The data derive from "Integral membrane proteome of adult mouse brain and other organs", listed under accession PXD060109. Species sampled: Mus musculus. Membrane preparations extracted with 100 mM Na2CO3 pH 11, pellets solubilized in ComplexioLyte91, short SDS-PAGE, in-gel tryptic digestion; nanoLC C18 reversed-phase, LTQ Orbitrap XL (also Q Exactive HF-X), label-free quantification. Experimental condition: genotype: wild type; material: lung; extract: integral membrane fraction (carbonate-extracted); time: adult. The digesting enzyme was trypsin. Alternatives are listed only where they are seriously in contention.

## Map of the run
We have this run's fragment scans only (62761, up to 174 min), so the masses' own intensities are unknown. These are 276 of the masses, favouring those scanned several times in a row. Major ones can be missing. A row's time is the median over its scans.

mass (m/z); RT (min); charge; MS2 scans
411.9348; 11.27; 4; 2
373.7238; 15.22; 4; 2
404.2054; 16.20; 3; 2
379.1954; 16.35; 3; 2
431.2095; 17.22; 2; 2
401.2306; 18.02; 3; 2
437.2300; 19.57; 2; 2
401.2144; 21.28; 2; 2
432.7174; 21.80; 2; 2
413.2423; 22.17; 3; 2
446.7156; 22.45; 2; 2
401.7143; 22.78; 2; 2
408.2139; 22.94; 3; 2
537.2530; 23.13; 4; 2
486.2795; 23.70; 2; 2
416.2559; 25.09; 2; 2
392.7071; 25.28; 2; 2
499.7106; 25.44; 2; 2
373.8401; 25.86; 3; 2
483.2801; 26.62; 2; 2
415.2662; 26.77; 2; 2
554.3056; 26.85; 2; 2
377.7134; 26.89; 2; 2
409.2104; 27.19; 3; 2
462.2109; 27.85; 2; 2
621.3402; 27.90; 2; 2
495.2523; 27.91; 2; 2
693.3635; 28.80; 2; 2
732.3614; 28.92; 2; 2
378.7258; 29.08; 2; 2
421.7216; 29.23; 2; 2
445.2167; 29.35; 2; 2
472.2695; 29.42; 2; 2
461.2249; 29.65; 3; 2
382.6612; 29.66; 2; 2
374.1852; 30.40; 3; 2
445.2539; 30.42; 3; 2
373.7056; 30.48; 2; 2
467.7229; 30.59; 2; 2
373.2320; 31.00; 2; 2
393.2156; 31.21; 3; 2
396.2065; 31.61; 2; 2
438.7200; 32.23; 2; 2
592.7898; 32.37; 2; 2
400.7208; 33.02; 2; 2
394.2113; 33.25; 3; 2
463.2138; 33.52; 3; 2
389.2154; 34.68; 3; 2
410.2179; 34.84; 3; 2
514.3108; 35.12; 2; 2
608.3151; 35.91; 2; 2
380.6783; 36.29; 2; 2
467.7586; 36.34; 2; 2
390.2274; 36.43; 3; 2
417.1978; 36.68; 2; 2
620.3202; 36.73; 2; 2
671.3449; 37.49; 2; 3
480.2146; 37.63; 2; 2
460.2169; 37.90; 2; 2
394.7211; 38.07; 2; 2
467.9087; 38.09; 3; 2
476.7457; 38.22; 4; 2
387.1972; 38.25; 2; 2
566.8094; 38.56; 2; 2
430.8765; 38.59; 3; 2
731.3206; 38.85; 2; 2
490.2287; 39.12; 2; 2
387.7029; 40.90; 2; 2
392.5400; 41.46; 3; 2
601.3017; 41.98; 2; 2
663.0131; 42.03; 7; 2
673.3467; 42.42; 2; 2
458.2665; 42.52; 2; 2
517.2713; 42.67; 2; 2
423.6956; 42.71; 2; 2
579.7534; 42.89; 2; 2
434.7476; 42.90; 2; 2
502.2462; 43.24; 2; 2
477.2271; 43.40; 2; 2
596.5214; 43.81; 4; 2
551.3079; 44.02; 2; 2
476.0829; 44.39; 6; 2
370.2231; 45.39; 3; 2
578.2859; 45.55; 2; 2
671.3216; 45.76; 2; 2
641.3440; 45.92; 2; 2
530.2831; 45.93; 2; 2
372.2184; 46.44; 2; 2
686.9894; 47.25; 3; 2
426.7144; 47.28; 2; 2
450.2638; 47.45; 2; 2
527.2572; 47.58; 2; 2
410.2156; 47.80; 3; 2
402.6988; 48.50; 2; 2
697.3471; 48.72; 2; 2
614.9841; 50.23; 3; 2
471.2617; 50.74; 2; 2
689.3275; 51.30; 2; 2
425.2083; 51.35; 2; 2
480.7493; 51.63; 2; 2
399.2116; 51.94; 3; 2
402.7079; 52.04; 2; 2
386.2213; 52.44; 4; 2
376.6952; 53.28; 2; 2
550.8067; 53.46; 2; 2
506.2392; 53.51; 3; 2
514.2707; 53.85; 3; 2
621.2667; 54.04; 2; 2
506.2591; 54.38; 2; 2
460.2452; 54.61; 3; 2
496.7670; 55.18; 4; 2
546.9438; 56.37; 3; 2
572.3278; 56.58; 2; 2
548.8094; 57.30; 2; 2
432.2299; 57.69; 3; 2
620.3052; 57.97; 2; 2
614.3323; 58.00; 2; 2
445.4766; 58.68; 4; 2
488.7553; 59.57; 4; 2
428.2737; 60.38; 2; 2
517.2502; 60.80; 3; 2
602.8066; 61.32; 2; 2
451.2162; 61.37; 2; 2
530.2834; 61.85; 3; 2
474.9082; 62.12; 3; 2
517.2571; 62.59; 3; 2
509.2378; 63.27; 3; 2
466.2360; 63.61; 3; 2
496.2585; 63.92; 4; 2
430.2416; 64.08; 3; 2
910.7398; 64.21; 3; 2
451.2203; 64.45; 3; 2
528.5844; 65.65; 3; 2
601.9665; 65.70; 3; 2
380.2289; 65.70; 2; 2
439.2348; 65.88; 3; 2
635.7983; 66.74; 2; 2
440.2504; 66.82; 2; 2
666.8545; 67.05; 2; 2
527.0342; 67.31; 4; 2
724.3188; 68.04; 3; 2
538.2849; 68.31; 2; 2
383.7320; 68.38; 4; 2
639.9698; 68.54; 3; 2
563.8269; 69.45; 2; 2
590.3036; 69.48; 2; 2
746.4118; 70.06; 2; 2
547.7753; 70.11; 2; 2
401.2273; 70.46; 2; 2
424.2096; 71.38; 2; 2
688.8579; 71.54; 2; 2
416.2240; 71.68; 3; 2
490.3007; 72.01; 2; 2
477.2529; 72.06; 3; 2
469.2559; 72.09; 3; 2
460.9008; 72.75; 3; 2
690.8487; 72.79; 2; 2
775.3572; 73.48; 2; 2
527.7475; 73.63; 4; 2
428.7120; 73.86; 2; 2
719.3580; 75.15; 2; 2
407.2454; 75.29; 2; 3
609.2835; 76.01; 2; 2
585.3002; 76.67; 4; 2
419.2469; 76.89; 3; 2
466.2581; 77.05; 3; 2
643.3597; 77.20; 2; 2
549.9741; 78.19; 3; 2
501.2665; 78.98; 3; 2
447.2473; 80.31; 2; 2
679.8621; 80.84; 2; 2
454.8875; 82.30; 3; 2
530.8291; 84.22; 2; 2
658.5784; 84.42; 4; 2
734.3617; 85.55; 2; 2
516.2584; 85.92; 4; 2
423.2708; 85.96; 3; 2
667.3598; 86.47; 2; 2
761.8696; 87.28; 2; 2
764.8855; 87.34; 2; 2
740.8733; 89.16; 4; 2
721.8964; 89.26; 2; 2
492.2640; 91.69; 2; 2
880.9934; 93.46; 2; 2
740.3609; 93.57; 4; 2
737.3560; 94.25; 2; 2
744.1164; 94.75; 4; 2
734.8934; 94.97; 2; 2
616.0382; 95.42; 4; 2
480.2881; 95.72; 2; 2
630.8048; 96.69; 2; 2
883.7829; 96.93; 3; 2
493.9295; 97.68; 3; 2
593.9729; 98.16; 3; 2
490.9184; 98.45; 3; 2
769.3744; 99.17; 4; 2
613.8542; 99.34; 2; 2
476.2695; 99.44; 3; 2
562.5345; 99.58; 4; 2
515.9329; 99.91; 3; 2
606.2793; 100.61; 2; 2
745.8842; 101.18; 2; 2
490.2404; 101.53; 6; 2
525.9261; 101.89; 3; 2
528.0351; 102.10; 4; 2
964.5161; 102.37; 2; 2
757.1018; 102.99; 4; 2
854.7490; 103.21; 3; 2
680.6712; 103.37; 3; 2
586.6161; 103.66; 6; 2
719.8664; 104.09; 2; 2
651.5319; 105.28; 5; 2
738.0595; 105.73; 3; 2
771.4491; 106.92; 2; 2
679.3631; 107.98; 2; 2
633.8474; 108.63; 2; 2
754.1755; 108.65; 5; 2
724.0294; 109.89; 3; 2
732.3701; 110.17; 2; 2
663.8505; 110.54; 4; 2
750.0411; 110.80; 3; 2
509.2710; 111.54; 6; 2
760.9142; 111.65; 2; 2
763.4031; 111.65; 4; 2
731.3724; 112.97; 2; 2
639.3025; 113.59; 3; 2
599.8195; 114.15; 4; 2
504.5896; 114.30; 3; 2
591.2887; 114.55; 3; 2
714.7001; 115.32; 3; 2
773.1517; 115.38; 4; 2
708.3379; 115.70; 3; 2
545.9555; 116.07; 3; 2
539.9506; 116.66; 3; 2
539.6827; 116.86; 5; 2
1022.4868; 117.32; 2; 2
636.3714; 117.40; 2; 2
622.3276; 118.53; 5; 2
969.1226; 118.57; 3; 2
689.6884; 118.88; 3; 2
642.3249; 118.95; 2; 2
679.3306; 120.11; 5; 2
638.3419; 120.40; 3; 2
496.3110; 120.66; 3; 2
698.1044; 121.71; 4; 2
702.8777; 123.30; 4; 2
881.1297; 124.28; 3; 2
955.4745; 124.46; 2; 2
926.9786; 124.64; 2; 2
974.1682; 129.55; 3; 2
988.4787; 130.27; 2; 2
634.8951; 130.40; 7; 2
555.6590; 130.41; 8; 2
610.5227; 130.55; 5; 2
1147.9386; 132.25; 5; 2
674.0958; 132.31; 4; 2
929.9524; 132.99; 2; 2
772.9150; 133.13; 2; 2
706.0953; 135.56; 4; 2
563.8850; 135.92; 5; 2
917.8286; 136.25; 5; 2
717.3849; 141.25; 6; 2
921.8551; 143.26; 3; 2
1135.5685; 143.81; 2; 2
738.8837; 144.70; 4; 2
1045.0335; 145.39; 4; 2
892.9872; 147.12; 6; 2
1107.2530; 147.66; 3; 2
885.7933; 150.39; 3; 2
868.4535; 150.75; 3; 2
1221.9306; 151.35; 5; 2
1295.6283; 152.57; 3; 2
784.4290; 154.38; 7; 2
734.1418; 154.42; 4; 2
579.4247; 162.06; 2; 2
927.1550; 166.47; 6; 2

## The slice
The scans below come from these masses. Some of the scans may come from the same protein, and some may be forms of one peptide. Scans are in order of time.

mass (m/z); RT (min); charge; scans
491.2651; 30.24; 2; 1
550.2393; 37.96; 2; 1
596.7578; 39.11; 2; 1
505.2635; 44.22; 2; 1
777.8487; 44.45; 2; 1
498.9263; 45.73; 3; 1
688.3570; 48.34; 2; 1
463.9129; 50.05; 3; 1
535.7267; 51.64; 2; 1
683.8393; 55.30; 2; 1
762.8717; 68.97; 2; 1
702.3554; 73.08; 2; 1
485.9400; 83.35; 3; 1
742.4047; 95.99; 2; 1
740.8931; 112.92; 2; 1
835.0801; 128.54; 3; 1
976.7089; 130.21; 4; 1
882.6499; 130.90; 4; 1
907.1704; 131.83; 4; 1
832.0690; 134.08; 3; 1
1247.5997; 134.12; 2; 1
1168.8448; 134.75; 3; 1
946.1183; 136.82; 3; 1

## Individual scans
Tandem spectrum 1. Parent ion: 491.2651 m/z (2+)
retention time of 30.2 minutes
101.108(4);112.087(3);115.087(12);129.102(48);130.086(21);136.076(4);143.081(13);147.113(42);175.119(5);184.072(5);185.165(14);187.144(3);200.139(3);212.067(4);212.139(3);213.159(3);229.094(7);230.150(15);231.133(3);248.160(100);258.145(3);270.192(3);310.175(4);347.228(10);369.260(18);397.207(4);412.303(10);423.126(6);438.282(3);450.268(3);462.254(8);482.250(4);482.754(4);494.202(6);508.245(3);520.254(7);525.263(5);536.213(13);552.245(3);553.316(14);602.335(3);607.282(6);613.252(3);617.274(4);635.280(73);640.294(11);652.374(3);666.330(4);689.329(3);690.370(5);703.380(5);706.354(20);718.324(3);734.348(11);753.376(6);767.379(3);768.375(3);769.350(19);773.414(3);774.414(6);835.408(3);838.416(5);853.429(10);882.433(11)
Top hit: KYEATLEK
Reliability: 0.90
Source protein: Albumin (Alb, P07724)
Annotation:
101.108 a1+
129.102 y1-H2O+
130.086 y1-NH3+
136.076 immonium Y
147.113 y1+
258.145 y2-H2O+
482.754 parent-NH3++
690.370 y6+
835.408 b7+
853.429 y7+

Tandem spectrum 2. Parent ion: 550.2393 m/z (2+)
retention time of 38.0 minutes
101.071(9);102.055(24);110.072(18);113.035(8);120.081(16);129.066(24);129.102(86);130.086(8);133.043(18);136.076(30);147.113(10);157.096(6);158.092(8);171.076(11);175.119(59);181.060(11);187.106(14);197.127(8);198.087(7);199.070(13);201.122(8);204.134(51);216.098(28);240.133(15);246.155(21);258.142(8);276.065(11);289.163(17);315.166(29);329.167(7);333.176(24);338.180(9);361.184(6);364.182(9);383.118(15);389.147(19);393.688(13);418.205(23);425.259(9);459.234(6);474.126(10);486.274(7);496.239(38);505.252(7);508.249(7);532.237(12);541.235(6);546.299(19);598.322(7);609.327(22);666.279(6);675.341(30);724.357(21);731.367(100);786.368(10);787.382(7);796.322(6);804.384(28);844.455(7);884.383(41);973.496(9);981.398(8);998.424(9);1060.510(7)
Top hit: TNC[Carbamidomethyl]DLYE[Carbamidomethyl]K
Reliability: 0.65
Competing matches: TNC[Carbamidomethyl]DLYEK[Carbamidomethyl] (0.10)
Source protein: Albumin (Alb, P07724), if the peptide is right
Annotation, taking the likeliest candidate:
129.102 y1-H2O+
130.086 y1-NH3+
133.043 immonium C(cam)
136.076 immonium Y
147.113 y1+
198.087 b2-H2O+
199.070 b2-NH3+
216.098 b2+
315.166 y2-H2O+
333.176 y2+
389.147 int(C[Carbamidomethyl]DL)
474.126 b4-NH3+
496.239 y3+
541.235 parent-H2O++
609.327 y4+
724.357 y5+
884.383 y6+
981.398 y7-NH3+
998.424 y7+

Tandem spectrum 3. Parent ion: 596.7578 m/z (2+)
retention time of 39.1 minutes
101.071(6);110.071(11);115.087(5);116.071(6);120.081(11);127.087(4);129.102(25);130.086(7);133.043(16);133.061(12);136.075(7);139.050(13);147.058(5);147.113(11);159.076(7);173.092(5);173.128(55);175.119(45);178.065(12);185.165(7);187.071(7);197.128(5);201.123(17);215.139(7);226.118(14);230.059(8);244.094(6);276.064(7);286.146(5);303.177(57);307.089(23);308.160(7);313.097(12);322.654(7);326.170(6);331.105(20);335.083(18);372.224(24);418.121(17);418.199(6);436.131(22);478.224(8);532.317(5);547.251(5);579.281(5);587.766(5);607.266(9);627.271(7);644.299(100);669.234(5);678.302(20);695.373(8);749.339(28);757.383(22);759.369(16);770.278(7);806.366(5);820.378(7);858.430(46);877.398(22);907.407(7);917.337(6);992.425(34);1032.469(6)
Top hit: C[Carbamidomethyl]C[Propionamide]TLPEDQR
Reliability: 0.90
Source protein: Albumin (Alb, P07724)
Annotation:
101.071 immonium Q
133.043 a1+
175.119 y1+
197.128 int(TL-H2O)
215.139 int(TL)
244.094 int(DQ)
303.177 y2+
307.089 a2+
322.654 y5++
335.083 b2+
418.121 b3-H2O+
418.199 y3+
436.131 b3+
547.251 y4+
627.271 y5-NH3+
644.299 y5+
757.383 y6+
858.430 y7+
1032.469 y8+

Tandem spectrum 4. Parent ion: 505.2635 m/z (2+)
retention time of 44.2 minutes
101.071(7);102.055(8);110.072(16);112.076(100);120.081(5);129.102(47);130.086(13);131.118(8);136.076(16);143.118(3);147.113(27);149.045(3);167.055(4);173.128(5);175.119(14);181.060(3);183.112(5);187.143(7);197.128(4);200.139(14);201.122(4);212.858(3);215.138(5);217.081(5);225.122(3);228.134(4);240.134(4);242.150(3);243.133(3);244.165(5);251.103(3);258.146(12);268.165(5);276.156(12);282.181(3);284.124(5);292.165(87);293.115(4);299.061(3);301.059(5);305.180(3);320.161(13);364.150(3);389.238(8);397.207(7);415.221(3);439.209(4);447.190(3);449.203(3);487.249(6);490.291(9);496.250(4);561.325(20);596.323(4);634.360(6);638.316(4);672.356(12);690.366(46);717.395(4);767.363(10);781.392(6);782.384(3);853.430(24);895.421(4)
Compared with scan 1, the neutral mass is about 28.00 Da heavier. Shared peaks include scan 1's y1+, y6+ and y7+.
Top hit: K[Formyl]YEATLEK
Reliability: 0.85
Source protein: Albumin (Alb, P07724)
Annotation:
102.055 immonium E
129.102 a1+
130.086 y1-NH3+
136.076 immonium Y
147.113 y1+
187.143 int(TL-CO)
197.128 int(TL-H2O)
215.138 int(TL)
225.122 int(LE-H2O)
243.133 int(LE)
258.146 y2-H2O+
276.156 y2+
292.165 a2+
293.115 int(YE)
320.161 b2+
364.150 int(YEA)
389.238 y3+
415.221 int(EATL)
449.203 b3+
490.291 y4+
561.325 y5+
672.356 y6-H2O+
690.366 y6+
853.430 y7+

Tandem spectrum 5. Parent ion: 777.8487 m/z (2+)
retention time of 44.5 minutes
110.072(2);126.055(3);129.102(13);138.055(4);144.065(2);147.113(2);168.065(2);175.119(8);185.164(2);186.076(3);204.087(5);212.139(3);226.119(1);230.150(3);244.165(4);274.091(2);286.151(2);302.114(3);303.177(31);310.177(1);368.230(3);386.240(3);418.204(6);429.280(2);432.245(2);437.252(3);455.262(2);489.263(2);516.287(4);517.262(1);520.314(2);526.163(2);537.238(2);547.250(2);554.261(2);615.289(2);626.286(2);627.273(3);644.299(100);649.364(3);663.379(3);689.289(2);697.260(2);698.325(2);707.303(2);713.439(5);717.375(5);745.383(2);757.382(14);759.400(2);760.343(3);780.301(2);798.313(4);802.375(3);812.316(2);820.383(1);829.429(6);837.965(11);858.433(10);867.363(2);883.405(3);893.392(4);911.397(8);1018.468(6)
Relative to scan 3, this peptide measures about 362.18 Da heavier. Shared peaks include scan 3's y1+, y2+, y3+, y4+, y5+, y6+ and y7+. Moved by the same mass: that scan's b2+ to 697.260 (b6+ here), b3+ to 798.313 (b7+ here).
Top hit: VGTKC[Trioxidation]C[Carbamidomethyl]TLPEDQR
Reliability: 0.90
Source protein: Albumin (Alb, P07724)
Annotation:
129.102 a2+
175.119 y1+
230.150 a3+
286.151 y2-NH3+
303.177 y2+
368.230 b4-H2O+
386.240 b4+
418.204 y3+
526.163 int(C[Trioxidation]C[Carbamidomethyl]TL)
537.238 b5+
547.250 y4+
626.286 y5-H2O+
627.273 y5-NH3+
644.299 y5+
697.260 b6+
757.382 y6+
780.301 b7-H2O+
798.313 b7+
858.433 y7+
883.405 a8+
893.392 b8-H2O+
911.397 b8+
1018.468 y8+

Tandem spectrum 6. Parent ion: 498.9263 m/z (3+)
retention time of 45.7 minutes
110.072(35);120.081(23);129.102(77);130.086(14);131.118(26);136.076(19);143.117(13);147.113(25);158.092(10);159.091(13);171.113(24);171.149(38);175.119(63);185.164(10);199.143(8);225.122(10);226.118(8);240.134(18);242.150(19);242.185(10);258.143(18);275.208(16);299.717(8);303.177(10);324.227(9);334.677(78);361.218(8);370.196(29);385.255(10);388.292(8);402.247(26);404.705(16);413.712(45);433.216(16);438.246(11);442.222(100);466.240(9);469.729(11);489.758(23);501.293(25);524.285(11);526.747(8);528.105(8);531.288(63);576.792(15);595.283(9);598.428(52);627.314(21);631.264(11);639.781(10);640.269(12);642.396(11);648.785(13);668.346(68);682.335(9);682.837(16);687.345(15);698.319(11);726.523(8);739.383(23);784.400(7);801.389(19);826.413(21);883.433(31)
Top hit: LQTC[Trioxidation]C[Carbamidomethyl]DKPLLKK
Reliability: 0.90
Source protein: Albumin (Alb, P07724)
Annotation:
129.102 y1-H2O+
130.086 y1-NH3+
147.113 y1+
225.122 b2-NH3+
242.150 b2+
275.208 y2+
299.717 y5++
388.292 y3+
501.293 y8++
576.792 y9++
598.428 y5+
627.314 y10++
682.335 y11-H2O++
726.523 y6+

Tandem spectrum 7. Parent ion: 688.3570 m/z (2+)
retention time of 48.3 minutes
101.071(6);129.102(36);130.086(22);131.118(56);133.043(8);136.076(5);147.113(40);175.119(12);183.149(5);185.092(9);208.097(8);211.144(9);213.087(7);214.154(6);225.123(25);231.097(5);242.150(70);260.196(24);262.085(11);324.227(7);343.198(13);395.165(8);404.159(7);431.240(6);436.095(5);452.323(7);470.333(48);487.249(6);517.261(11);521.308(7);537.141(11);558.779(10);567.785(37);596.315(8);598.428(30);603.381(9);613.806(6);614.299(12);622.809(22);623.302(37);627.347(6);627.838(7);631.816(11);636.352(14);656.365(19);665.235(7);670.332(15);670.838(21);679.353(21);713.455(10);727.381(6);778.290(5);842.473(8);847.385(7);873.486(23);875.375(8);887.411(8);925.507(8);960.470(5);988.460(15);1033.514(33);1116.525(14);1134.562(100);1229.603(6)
Compared with scan 6, the neutral mass is about 119.06 Da lighter. Shared peaks include scan 6's b2+ and y1+. Shifted by that mass, divided by the ion's charge: scan 6's y9++ to 517.261 (y8++ here), y10++ to 567.785 (y9++ here).
Top hit: LQTC[Carbamidomethyl]C[Carbamidomethyl]DKPLLK
Reliability: 0.99
Source protein: Albumin (Alb, P07724)
Annotation:
101.071 immonium Q
129.102 y1-H2O+
130.086 y1-NH3+
133.043 immonium C(cam)
147.113 y1+
183.149 int(PL-CO)
211.144 int(PL)
214.154 a2+
225.123 b2-NH3+
242.150 b2+
260.196 y2+
262.085 int(TC[Carbamidomethyl])
324.227 int(PLL)
343.198 b3+
404.159 int(C[Carbamidomethyl]DK)
436.095 int(C[Carbamidomethyl]C[Carbamidomethyl]D)
452.323 y4-H2O+
470.333 y4+
517.261 y8++
537.141 int(TC[Carbamidomethyl]C[Carbamidomethyl]D)
558.779 y9-H2O++
567.785 y9++
598.428 y5+
622.809 y10-H2O++
623.302 y10-NH3++
631.816 y10++
679.353 parent-H2O++
713.455 y6+
778.290 b6+
873.486 y7+
1033.514 y8+
1116.525 b9+
1134.562 y9+
1229.603 b10+

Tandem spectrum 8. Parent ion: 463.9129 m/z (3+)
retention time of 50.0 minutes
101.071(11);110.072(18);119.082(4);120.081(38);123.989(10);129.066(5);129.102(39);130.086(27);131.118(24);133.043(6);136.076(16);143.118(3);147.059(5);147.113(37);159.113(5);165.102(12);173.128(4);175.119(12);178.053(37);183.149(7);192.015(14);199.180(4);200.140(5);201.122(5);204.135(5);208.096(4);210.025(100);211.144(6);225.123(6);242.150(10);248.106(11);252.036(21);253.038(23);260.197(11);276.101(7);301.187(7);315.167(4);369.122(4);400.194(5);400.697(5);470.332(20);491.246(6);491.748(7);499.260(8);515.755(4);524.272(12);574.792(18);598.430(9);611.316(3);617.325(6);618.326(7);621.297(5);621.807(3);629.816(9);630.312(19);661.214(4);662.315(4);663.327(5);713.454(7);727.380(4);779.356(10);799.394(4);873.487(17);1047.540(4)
Against scan 7, the neutral mass is about 14.02 Da heavier. Recurring here: scan 7's b2+, y1+, y2+, y4+, y5+, y6+ and y7+. Moved by the same mass, divided by the ion's charge: that scan's y8+ to 1047.540, y8++ to 524.272, y9++ to 574.792.
Top hit: LQTC[Propionamide]C[Carbamidomethyl]DKPLLK
Reliability: 0.90
Source protein: Albumin (Alb, P07724)
Annotation:
101.071 immonium Q
129.102 y1-H2O+
130.086 y1-NH3+
133.043 immonium C(cam)
147.113 y1+
225.123 b2-NH3+
242.150 b2+
260.197 y2+
470.332 y4+
515.755 y8-NH3++
524.272 y8++
574.792 y9++
598.430 y5+
629.816 y10-H2O++
630.312 y10-NH3++
713.454 y6+
873.487 y7+
1047.540 y8+

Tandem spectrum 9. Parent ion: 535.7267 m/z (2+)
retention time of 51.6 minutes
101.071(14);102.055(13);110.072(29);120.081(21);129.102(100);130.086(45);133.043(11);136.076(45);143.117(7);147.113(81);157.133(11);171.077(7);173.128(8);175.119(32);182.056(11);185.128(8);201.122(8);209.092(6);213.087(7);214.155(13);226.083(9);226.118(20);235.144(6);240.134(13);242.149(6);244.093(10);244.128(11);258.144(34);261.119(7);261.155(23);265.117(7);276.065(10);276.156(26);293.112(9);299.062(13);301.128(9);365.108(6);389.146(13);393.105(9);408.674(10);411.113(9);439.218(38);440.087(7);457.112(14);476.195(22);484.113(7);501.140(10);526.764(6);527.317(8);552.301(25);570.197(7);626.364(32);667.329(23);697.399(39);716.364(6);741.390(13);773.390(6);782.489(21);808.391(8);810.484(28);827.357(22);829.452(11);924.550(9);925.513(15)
Top hit: [Formyl]-TNC[Carbamidomethyl]DLYEK
Reliability: 0.90
Source protein: Albumin (Alb, P07724)
Annotation:
102.055 a1+
129.102 y1-H2O+
130.086 y1-NH3+
133.043 immonium C(cam)
136.076 immonium Y
147.113 y1+
226.083 b2-H2O+
244.093 b2+
258.144 y2-H2O+
276.156 y2+
389.146 int(C[Carbamidomethyl]DL)
439.218 y3+
501.140 b4-H2O+
552.301 y4+
667.329 y5+
827.357 y6+

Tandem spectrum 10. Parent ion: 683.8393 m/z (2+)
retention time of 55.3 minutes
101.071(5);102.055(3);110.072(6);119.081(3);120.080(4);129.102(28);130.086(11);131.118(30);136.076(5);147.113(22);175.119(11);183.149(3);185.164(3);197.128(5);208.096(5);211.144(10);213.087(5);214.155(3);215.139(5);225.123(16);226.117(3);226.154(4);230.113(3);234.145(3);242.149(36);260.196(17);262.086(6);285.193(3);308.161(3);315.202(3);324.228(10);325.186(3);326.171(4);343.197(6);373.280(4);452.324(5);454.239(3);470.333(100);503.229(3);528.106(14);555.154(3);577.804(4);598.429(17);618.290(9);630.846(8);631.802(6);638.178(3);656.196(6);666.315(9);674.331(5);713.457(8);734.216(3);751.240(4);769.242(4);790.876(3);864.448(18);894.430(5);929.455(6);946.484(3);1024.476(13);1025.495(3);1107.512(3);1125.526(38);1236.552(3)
Compared with scan 7, this peptide measures about 9.04 Da lighter. The peaks in common include that scan's b2+, b3+, y1+, y2+, y4+, y5+ and y6+. Moved by the same mass: that scan's b6+ to 769.242, y7+ to 864.448, y8+ to 1024.476, y9+ to 1125.526.
Top hit: LQTC[Carbamidomethyl]C[Trioxidation]DKPLLK
Reliability: 0.90
Source protein: Albumin (Alb, P07724)
Annotation:
101.071 immonium Q
129.102 y1-H2O+
130.086 y1-NH3+
147.113 y1+
183.149 int(PL-CO)
211.144 int(PL)
214.155 a2+
225.123 b2-NH3+
226.154 int(KP)
230.113 int(QT)
242.149 b2+
260.196 y2+
262.086 int(TC[Carbamidomethyl])
315.202 a3+
324.228 int(PLL)
325.186 b3-H2O+
326.171 b3-NH3+
343.197 b3+
373.280 y3+
452.324 y4-H2O+
470.333 y4+
503.229 b4+
528.106 int(TC[Carbamidomethyl]C[Trioxidation]D)
555.154 int(C[Carbamidomethyl]C[Trioxidation]DK)
598.429 y5+
618.290 y10-H2O++
713.457 y6+
751.240 b6-H2O+
769.242 b6+
864.448 y7+
1024.476 y8+
1107.512 y9-H2O+
1125.526 y9+
1236.552 y10-NH3+

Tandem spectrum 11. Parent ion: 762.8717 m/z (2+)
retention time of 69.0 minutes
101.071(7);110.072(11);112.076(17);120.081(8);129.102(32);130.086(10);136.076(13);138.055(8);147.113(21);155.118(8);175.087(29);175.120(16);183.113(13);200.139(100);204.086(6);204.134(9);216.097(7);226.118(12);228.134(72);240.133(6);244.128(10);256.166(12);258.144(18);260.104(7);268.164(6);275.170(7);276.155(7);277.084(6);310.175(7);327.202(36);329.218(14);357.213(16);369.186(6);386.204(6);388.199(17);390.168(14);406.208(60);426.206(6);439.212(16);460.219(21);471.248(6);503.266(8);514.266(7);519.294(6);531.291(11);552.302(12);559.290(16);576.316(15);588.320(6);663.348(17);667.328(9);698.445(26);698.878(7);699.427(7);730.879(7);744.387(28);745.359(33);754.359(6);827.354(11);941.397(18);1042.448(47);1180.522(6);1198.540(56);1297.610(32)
Against scan 9, the neutral mass is about 454.29 Da heavier. The peaks in common include that scan's y1+, y2+, y4+, y5+ and y6+.
Top hit: NLVK[Formyl]TNC[Carbamidomethyl]DLYEK
Reliability: 0.90
Source protein: Albumin (Alb, P07724)
Annotation:
129.102 y1-H2O+
130.086 y1-NH3+
136.076 immonium Y
147.113 y1+
200.139 a2+
216.097 int(TN)
228.134 b2+
256.166 int(VK[Formyl])
258.144 y2-H2O+
276.155 y2+
310.175 b3-NH3+
327.202 b3+
357.213 int(VK[Formyl]T)
552.302 y4+
667.328 y5+
754.359 parent-NH3++
827.354 y6+
941.397 y7+
1042.448 y8+
1180.522 y9-H2O+
1198.540 y9+
1297.610 y10+

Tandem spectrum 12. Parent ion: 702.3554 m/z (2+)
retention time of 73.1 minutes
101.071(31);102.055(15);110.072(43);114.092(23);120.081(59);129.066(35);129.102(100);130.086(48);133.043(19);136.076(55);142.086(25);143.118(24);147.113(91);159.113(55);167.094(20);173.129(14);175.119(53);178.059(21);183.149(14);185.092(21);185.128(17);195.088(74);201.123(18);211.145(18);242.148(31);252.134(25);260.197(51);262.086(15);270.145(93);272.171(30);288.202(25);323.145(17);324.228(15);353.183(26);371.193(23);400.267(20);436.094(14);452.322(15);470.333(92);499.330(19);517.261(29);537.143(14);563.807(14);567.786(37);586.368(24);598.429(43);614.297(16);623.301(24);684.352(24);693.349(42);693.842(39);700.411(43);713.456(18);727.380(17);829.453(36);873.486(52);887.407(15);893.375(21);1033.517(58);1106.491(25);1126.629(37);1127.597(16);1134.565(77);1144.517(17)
Relative to scan 7, this peptide measures about 28.00 Da heavier. Shared peaks include scan 7's y4+, y5+, y6+, y7+, y8+, y8++, y9+ and y9++. Moved by the same mass: that scan's b2+ to 270.145, b3+ to 371.193, b9+ to 1144.517.
Top hit: [Formyl]-LQTC[Carbamidomethyl]C[Carbamidomethyl]DKPLLK
Reliability: 0.90
Source protein: Albumin (Alb, P07724)
Annotation:
101.071 immonium Q
114.092 a1+
129.102 y1-H2O+
130.086 y1-NH3+
133.043 immonium C(cam)
142.086 b1+
147.113 y1+
183.149 int(PL-CO)
211.145 int(PL)
242.148 a2+
252.134 b2-H2O+
260.197 y2+
262.086 int(TC[Carbamidomethyl])
270.145 b2+
324.228 int(PLL)
353.183 b3-H2O+
371.193 b3+
436.094 int(C[Carbamidomethyl]C[Carbamidomethyl]D)
452.322 y4-H2O+
470.333 y4+
517.261 y8++
537.143 int(TC[Carbamidomethyl]C[Carbamidomethyl]D)
567.786 y9++
598.429 y5+
623.301 y10-NH3++
693.349 parent-H2O++
693.842 parent-NH3++
713.456 y6+
873.486 y7+
1033.517 y8+
1134.565 y9+
1144.517 b9+

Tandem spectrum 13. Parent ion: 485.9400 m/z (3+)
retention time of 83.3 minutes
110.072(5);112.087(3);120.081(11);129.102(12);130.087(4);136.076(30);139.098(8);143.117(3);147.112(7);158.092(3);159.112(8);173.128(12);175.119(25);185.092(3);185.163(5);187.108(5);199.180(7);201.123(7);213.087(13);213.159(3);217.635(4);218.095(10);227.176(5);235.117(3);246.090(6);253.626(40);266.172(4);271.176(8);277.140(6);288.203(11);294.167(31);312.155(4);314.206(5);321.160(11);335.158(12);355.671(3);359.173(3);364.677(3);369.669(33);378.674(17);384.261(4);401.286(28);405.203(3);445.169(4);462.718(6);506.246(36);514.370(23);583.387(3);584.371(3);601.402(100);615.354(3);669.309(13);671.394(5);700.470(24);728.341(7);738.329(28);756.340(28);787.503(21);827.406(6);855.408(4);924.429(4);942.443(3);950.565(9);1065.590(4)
Top hit: RHPDYSVSLLLR
Reliability: 0.99
Source protein: Albumin (Alb, P07724)
Annotation:
110.072 immonium H
112.087 immonium R-NH3
136.076 immonium Y
158.092 y1-NH3+
173.128 int(SL-CO)
175.119 y1+
185.092 int(PD-CO)
187.108 b3-H2O++
199.180 int(LL-CO)
201.123 int(SL)
213.087 int(PD)
227.176 int(LL)
235.117 int(HP)
253.626 b4++
266.172 a2+
271.176 y2-NH3+
277.140 b2-NH3+
288.203 y2+
294.167 b2+
314.206 int(SLL)
335.158 b5++
369.669 b6-H2O++
378.674 b6++
384.261 y3-NH3+
401.286 y3+
462.718 b8-H2O++
506.246 b4+
514.370 y4+
583.387 y5-H2O+
584.371 y5-NH3+
601.402 y5+
669.309 b5+
700.470 y6+
728.341 a6+
738.329 b6-H2O+
756.340 b6+
787.503 y7+
855.408 b7+
924.429 b8-H2O+
942.443 b8+
950.565 y8+
1065.590 y9+

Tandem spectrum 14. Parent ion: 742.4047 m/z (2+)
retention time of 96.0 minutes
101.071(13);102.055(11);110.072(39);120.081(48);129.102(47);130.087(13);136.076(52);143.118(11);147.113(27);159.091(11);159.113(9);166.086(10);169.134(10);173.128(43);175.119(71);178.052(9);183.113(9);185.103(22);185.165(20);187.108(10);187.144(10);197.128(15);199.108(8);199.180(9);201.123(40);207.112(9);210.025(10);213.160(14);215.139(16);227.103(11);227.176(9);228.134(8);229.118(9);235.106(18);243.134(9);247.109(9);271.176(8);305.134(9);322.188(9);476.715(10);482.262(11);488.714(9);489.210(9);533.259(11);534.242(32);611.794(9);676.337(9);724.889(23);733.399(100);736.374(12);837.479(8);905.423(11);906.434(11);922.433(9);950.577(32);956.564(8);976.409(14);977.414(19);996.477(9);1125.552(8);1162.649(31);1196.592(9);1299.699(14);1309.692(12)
Top hit: [Formyl]-RHPDYSVSLLLR
Reliability: 0.35
Source protein: Albumin (Alb, P07724), if the peptide is right
Annotation:
110.072 immonium H
136.076 immonium Y
175.119 y1+
185.103 b1+
271.176 y2-NH3+
305.134 b2-NH3+
476.715 b8-H2O++
533.259 b9-H2O++
534.242 b4+
733.399 parent-H2O++
950.577 y8+
1162.649 y10+
1196.592 b10+
1299.699 y11+
1309.692 b11+

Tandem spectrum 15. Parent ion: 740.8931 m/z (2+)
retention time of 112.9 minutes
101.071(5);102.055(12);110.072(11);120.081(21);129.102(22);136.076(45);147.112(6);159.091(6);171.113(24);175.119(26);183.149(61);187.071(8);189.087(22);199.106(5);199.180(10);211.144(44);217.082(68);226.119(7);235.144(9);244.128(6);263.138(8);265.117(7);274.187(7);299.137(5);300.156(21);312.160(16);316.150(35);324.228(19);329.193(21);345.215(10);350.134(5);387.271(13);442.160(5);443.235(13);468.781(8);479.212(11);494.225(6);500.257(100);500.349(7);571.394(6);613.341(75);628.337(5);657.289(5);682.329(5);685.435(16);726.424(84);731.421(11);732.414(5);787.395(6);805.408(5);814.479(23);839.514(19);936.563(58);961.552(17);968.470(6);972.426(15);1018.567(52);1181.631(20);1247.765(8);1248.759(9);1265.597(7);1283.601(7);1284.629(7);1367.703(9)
Top hit: LGEYGFQ[Deamidated]NAILVR
Reliability: 0.95
Source protein: Albumin (Alb, P07724)
Annotation:
102.055 immonium E
120.081 immonium F
136.076 immonium Y
171.113 b2+
175.119 y1+
274.187 y2+
300.156 b3+
350.134 int(GEY)
387.271 y3+
571.394 y5+
685.435 y6+
814.479 y7+
961.552 y8+
1018.567 y9+
1181.631 y10+
1367.703 y12+

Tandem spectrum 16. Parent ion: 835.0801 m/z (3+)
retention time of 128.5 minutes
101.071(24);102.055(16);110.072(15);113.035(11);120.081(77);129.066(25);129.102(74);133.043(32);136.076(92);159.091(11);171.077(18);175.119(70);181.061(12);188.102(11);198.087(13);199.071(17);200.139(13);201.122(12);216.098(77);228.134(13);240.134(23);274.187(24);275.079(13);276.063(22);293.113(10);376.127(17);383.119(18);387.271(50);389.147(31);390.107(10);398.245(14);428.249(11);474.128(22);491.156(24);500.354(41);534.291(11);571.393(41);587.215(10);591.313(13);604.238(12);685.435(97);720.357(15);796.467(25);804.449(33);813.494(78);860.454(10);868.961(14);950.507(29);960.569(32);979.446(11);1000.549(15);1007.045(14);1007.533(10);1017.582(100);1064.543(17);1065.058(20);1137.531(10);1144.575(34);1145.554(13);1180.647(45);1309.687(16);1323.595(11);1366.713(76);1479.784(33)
Against scan 15, the neutral mass is about 1022.45 Da heavier. Shared peaks include scan 15's y1+, y2+, y3+, y5+ and y6+.
Top hit: TNC[Carbamidomethyl]DLYEKLGEYGFQNAILVR
Reliability: 0.99
Source protein: Albumin (Alb, P07724)
Annotation:
101.071 immonium Q
102.055 immonium E
120.081 immonium F
133.043 immonium C(cam)
136.076 immonium Y
175.119 y1+
188.102 a2+
198.087 b2-H2O+
199.071 b2-NH3+
216.098 b2+
274.187 y2+
275.079 int(NC[Carbamidomethyl])
276.063 int(C[Carbamidomethyl]D)
293.113 int(YE)
376.127 b3+
387.271 y3+
389.147 int(C[Carbamidomethyl]DL)
390.107 int(NC[Carbamidomethyl]D)
428.249 int(EKLG)
474.128 b4-NH3+
491.156 b4+
500.354 y4+
534.291 int(LYEK)
571.393 y5+
587.215 b5-NH3+
604.238 b5+
685.435 y6+
796.467 y7-NH3+
804.449 y14++
813.494 y7+
860.454 y15-NH3++
868.961 y15++
950.507 y16++
960.569 y8+
1000.549 y9-NH3+
1007.045 y17++
1017.582 y9+
1137.531 b9+
1144.575 y19++
1180.647 y10+
1309.687 y11+
1323.595 b11+
1366.713 y12+
1479.784 y13+

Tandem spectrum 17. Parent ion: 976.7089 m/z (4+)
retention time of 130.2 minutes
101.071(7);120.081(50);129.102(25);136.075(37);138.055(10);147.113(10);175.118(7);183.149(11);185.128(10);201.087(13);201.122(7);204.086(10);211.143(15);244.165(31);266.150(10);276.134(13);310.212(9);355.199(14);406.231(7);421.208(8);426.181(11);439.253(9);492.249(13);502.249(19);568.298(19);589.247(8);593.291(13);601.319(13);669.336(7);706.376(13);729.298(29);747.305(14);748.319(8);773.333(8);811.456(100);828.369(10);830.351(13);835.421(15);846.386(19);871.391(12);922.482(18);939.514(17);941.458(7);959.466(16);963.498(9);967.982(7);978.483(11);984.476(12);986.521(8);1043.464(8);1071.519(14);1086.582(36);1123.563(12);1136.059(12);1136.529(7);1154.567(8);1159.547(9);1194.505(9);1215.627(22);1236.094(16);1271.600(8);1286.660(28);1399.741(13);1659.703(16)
Top hit: KYEATLEKC[Carbamidomethyl]C[Trioxidation]AEANPPAC[Carbamidomethyl]YGTVLAEFQPLVEEPK
Reliability: 0.85
Source protein: Albumin (Alb, P07724)
Annotation:
101.071 immonium Q
120.081 immonium F
129.102 y1-H2O+
136.075 immonium Y
147.113 y1+
183.149 int(PL-CO)
185.128 int(LA)
201.087 int(EA)
201.122 int(TV)
211.143 int(PL)
244.165 y2+
266.150 int(PPA)
276.134 int(FQ)
310.212 int(PLV)
355.199 y3-H2O+
406.231 y7++
421.208 b3+
426.181 int(PPAC[Carbamidomethyl])
439.253 int(PLVE)
492.249 b4+
502.249 y4+
568.298 int(PLVEE)
589.247 int(PPAC[Carbamidomethyl]Y)
593.291 b5+
601.319 y5+
706.376 b6+
729.298 b12-NH3++
773.333 b13++
811.456 y7+
830.351 b14++
835.421 b7+
922.482 y8-NH3+
939.514 y8+
1086.582 y9+
1194.505 b21-H2O++
1215.627 y10+
1271.600 y23-NH3++
1286.660 y11+
1399.741 y12+
1659.703 b14+

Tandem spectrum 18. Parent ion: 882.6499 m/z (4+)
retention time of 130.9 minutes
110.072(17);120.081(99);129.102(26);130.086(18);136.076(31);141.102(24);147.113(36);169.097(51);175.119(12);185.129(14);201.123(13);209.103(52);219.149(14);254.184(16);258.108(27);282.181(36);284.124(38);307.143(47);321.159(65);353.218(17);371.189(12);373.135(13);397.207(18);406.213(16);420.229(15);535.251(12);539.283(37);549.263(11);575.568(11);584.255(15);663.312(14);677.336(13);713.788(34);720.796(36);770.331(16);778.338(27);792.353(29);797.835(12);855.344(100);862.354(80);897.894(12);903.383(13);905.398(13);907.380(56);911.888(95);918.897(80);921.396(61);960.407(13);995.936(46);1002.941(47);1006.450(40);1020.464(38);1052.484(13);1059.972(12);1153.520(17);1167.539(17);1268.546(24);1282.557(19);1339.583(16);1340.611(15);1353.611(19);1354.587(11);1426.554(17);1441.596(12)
Top hit: AHC[Propionamide]LSEVEHDTM[Oxidation]PADLPAIAADFVEDQEVC[Carbamidomethyl]K
Reliability: 0.60
Source protein: Albumin (Alb, P07724), if the peptide is right
Annotation:
110.072 immonium H
120.081 immonium F
129.102 y1-H2O+
130.086 y1-NH3+
141.102 int(PA-CO)
147.113 y1+
169.097 int(PA)
185.129 int(AI)
201.123 int(LS)
209.103 b2+
258.108 int(QE)
282.181 int(LPA)
284.124 int(PAD)
307.143 y2+
353.218 int(PAIA)
371.189 int(IAAD)
373.135 int(EDQ)
397.207 int(PADL)
406.213 y3+
535.251 y4+
539.283 int(PAIAAD)
663.312 y5+
720.796 b12++
778.338 y6+
792.353 b22+++
862.354 b15++
907.380 y7+
918.897 b16++
1002.941 b18++
1006.450 y8+
1153.520 y9+
1268.546 y10+
1339.583 y11+

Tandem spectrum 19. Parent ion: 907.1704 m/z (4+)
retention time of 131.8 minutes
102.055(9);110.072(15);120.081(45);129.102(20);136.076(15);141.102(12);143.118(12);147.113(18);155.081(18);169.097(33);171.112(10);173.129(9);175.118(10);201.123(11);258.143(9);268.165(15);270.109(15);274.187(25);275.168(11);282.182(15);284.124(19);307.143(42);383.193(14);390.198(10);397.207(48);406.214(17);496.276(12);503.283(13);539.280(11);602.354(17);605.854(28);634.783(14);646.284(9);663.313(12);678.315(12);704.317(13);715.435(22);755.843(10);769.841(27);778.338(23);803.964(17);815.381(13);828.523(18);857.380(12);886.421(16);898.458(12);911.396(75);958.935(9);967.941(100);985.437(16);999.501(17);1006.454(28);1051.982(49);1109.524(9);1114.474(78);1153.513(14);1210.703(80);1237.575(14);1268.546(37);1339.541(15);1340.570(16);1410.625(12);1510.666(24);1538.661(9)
Top hit: KAHC[Carbamidomethyl]LSEVEHDTMPADLPAIAADFVEDQEVC[Carbamidomethyl]K
Reliability: 0.90
Source protein: Albumin (Alb, P07724)
Annotation:
102.055 immonium E
110.072 immonium H
120.081 immonium F
129.102 y1-H2O+
141.102 int(PA-CO)
147.113 y1+
169.097 int(PA)
173.129 int(LS-CO)
201.123 int(LS)
282.182 int(LPA)
284.124 int(PAD)
307.143 y2+
397.207 int(PADL)
406.214 y3+
539.280 int(PAIAAD)
634.783 y10++
646.284 y5-NH3+
663.313 y5+
704.317 b12++
769.841 b13++
778.338 y6+
911.396 b16++
958.935 b17-H2O++
967.941 b17++
1006.454 y8+
1051.982 b19++
1153.513 y9+
1268.546 y10+
1410.625 y12+
1538.661 b13+

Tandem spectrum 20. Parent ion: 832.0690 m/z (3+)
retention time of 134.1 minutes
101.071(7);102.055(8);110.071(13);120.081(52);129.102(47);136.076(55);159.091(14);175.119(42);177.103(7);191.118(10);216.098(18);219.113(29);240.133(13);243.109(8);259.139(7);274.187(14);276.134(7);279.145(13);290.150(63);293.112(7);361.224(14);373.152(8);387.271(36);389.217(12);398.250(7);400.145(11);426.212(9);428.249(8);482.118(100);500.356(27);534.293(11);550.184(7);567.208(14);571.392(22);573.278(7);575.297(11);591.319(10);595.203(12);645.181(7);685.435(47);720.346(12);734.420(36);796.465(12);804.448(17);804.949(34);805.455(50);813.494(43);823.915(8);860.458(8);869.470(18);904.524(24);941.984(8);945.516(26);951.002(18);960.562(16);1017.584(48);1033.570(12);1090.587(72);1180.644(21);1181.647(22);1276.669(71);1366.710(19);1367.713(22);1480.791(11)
Against scan 16, the neutral mass is about 9.03 Da lighter. Shared peaks include scan 16's y5+, y6+, y7+, y8+, y9+, y10+, y12+ and y14++. Shifted by that mass: that scan's b4+ to 482.118, b5+ to 595.203.
Top hit: TNC[Trioxidation]DLYEKLGEYGFQNAILVR
Reliability: 0.90
Source protein: Albumin (Alb, P07724)
Annotation:
101.071 immonium Q
102.055 immonium E
120.081 immonium F
136.076 immonium Y
175.119 y1+
216.098 b2+
243.109 int(QN)
274.187 y2+
276.134 int(FQ)
293.112 int(YE)
387.271 y3+
428.249 int(EKLG)
482.118 b4+
500.356 y4+
534.293 int(LYEK)
567.208 a5+
571.392 y5+
595.203 b5+
685.435 y6+
796.465 y7-NH3+
804.448 y14++
813.494 y7+
860.458 y15-NH3++
941.984 y16-NH3++
960.562 y8+
1017.584 y9+
1180.644 y10+
1181.647 y10+ iso1
1366.710 y12+
1367.713 y12+ iso1

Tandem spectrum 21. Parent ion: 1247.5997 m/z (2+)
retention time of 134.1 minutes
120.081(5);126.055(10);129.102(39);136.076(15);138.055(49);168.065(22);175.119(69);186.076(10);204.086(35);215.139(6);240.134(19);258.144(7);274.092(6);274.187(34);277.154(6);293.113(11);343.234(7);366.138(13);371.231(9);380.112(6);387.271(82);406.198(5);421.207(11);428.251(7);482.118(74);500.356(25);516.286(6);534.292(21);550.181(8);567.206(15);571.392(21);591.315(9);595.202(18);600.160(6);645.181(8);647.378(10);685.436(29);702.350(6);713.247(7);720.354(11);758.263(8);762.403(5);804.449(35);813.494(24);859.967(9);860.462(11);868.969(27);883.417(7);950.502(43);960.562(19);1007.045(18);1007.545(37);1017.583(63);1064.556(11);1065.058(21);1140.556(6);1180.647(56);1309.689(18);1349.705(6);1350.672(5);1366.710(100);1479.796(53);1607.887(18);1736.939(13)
Same neutral mass as scan 20, at another charge and at about the same time. Shared peaks include that scan's y5+, y6+, y7+, y8+, y9+, y10+, y12+ and y14++.
Top hit: TNC[Trioxidation]DLYEKLGEYGFQNAILVR
Reliability: 0.85
Source protein: Albumin (Alb, P07724)
Annotation:
120.081 immonium F
136.076 immonium Y
175.119 y1+
240.134 int(EK-H2O)
258.144 int(EK)
274.187 y2+
277.154 int(LY)
293.113 int(YE)
371.231 int(EKL)
380.112 int(C[Trioxidation]DL)
387.271 y3+
406.198 int(LYE)
421.207 int(YEK)
428.251 int(EKLG)
482.118 b4+
500.356 y4+
534.292 int(LYEK)
567.206 a5+
571.392 y5+
595.202 b5+
685.436 y6+
758.263 b6+
804.449 y14++
813.494 y7+
859.967 y15-H2O++
860.462 y15-NH3++
868.969 y15++
950.502 y16++
960.562 y8+
1007.045 y17++
1007.545 y17++ iso1
1017.583 y9+
1064.556 y18++
1065.058 y18++ iso1
1180.647 y10+
1309.689 y11+
1366.710 y12+
1479.796 y13+
1607.887 y14+
1736.939 y15+

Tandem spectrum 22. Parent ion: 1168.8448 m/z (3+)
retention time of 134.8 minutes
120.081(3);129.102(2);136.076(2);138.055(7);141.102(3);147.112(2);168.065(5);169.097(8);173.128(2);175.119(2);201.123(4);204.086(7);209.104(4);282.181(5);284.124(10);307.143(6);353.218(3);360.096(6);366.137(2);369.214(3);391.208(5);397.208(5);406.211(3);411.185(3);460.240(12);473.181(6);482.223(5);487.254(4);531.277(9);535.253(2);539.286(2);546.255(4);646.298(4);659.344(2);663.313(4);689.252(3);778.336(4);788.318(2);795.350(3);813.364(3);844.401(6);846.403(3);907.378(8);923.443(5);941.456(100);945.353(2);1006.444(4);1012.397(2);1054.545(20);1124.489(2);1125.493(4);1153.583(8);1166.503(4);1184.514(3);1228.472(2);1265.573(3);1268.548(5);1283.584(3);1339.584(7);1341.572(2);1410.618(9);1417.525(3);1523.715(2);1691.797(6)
Relative to scan 19, the neutral mass is about 121.14 Da lighter. The peaks in common include that scan's y1+, y2+, y3+, y5+, y6+, y8+, y10+ and y12+. Moved by the same mass: that scan's b13+ to 1417.525 (b12+ here).
Top hit: AHC[Trioxidation]LSEVEHDTM[Oxidation]PADLPAIAADFVEDQEVC[Carbamidomethyl]K
Reliability: 0.80
Competing matches: AHC[Trioxidation]LSEVEH[Oxidation]DTMPADLPAIAADFVEDQEVC[Carbamidomethyl]K (0.05)
Source protein: Albumin (Alb, P07724)
Annotation, taking the likeliest candidate:
120.081 immonium F
129.102 y1-H2O+
147.112 y1+
209.104 b2+
282.181 int(LPA)
284.124 int(PAD)
307.143 y2+
353.218 int(PAIA)
360.096 b3+
397.208 int(PADL)
406.211 y3+
473.181 b4+
535.253 y4+
646.298 y5-NH3+
663.313 y5+
689.252 b6+
778.336 y6+
788.318 b7+
846.403 y15++
907.378 y7+
1006.444 y8+
1268.548 y10+
1339.584 y11+
1410.618 y12+
1417.525 b12+
1523.715 y13+
1691.797 y15+

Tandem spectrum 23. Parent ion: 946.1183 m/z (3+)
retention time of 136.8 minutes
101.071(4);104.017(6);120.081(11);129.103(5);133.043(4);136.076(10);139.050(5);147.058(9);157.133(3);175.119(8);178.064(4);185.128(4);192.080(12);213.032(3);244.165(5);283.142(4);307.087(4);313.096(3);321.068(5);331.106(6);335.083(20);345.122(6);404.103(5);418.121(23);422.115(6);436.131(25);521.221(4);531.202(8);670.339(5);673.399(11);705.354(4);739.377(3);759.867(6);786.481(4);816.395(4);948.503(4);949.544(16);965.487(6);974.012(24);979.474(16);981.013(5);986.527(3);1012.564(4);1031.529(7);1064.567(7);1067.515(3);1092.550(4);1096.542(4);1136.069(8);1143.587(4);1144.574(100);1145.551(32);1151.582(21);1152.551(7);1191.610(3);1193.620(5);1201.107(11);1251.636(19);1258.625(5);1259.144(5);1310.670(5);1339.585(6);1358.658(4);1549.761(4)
Against scan 3, this peptide measures about 1643.83 Da heavier. Shared peaks include that scan's b2+, b3+ and y1+. Moved by the same mass, divided by the ion's charge: that scan's y5++ to 1144.574 (y19++ here).
Top hit: C[Propionamide]C[Carbamidomethyl]TLPEDQRLPC[Carbamidomethyl]VEDYLSAILNR
Reliability: 0.90
Source protein: Albumin (Alb, P07724)
Annotation:
101.071 immonium Q
133.043 immonium C(cam)
136.076 immonium Y
147.058 a1+
157.133 int(AI-CO)
175.119 y1+
185.128 int(AI)
307.087 a2+
335.083 b2+
418.121 b3-H2O+
436.131 b3+
521.221 int(EDYL)
531.202 b4-H2O+
673.399 y6+
739.377 int(PEDQRL)
786.481 y7+
949.544 y8+
965.487 y16-NH3++
974.012 y16++
1031.529 y17++
1064.567 y9+
1136.069 y19-NH3++
1144.574 y19++
1193.620 y10+
1201.107 y20++
1251.636 y21++
1549.761 y13+

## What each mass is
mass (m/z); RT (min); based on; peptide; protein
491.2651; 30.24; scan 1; KYEATLEK; Alb
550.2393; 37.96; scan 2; TNC[Carbamidomethyl]DLYE[Carbamidomethyl]K (uncertain); Alb, if the peptide is right
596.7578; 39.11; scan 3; C[Carbamidomethyl]C[Propionamide]TLPEDQR; Alb
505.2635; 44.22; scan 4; K[Formyl]YEATLEK; Alb
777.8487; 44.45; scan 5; VGTKC[Trioxidation]C[Carbamidomethyl]TLPEDQR; Alb
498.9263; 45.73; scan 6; LQTC[Trioxidation]C[Carbamidomethyl]DKPLLKK; Alb
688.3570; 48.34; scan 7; LQTC[Carbamidomethyl]C[Carbamidomethyl]DKPLLK; Alb
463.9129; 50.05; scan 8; LQTC[Propionamide]C[Carbamidomethyl]DKPLLK; Alb
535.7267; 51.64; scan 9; [Formyl]-TNC[Carbamidomethyl]DLYEK; Alb
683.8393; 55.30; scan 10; LQTC[Carbamidomethyl]C[Trioxidation]DKPLLK; Alb
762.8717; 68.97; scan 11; NLVK[Formyl]TNC[Carbamidomethyl]DLYEK; Alb
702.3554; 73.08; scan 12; [Formyl]-LQTC[Carbamidomethyl]C[Carbamidomethyl]DKPLLK; Alb
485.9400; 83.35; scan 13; RHPDYSVSLLLR; Alb
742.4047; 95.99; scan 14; [Formyl]-RHPDYSVSLLLR (only a guess); Alb, if the peptide is right
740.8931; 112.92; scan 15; LGEYGFQ[Deamidated]NAILVR; Alb
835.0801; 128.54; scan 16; TNC[Carbamidomethyl]DLYEKLGEYGFQNAILVR; Alb
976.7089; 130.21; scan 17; KYEATLEKC[Carbamidomethyl]C[Trioxidation]AEANPPAC[Carbamidomethyl]YGTVLAEFQPLVEEPK; Alb
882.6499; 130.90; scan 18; AHC[Propionamide]LSEVEHDTM[Oxidation]PADLPAIAADFVEDQEVC[Carbamidomethyl]K (uncertain); Alb, if the peptide is right
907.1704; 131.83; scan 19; KAHC[Carbamidomethyl]LSEVEHDTMPADLPAIAADFVEDQEVC[Carbamidomethyl]K; Alb
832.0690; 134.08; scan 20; TNC[Trioxidation]DLYEKLGEYGFQNAILVR; Alb
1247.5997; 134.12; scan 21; TNC[Trioxidation]DLYEKLGEYGFQNAILVR; Alb
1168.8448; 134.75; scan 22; AHC[Trioxidation]LSEVEHDTM[Oxidation]PADLPAIAADFVEDQEVC[Carbamidomethyl]K (site uncertain); Alb
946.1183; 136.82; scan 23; C[Propionamide]C[Carbamidomethyl]TLPEDQRLPC[Carbamidomethyl]VEDYLSAILNR; Alb

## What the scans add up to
- Scans 1, 3, 4, 5, 6, 7, 8, 9, 10, 11, 12, 13, 15, 16, 17, 19, 20, 21, 22 and 23: 14 peptides of Albumin (Alb, P07724). These scans cover residues 299-341, 361-372, 376-434 and 457-483 of its 608 residues. Scans 2, 14 and 18 may belong here too.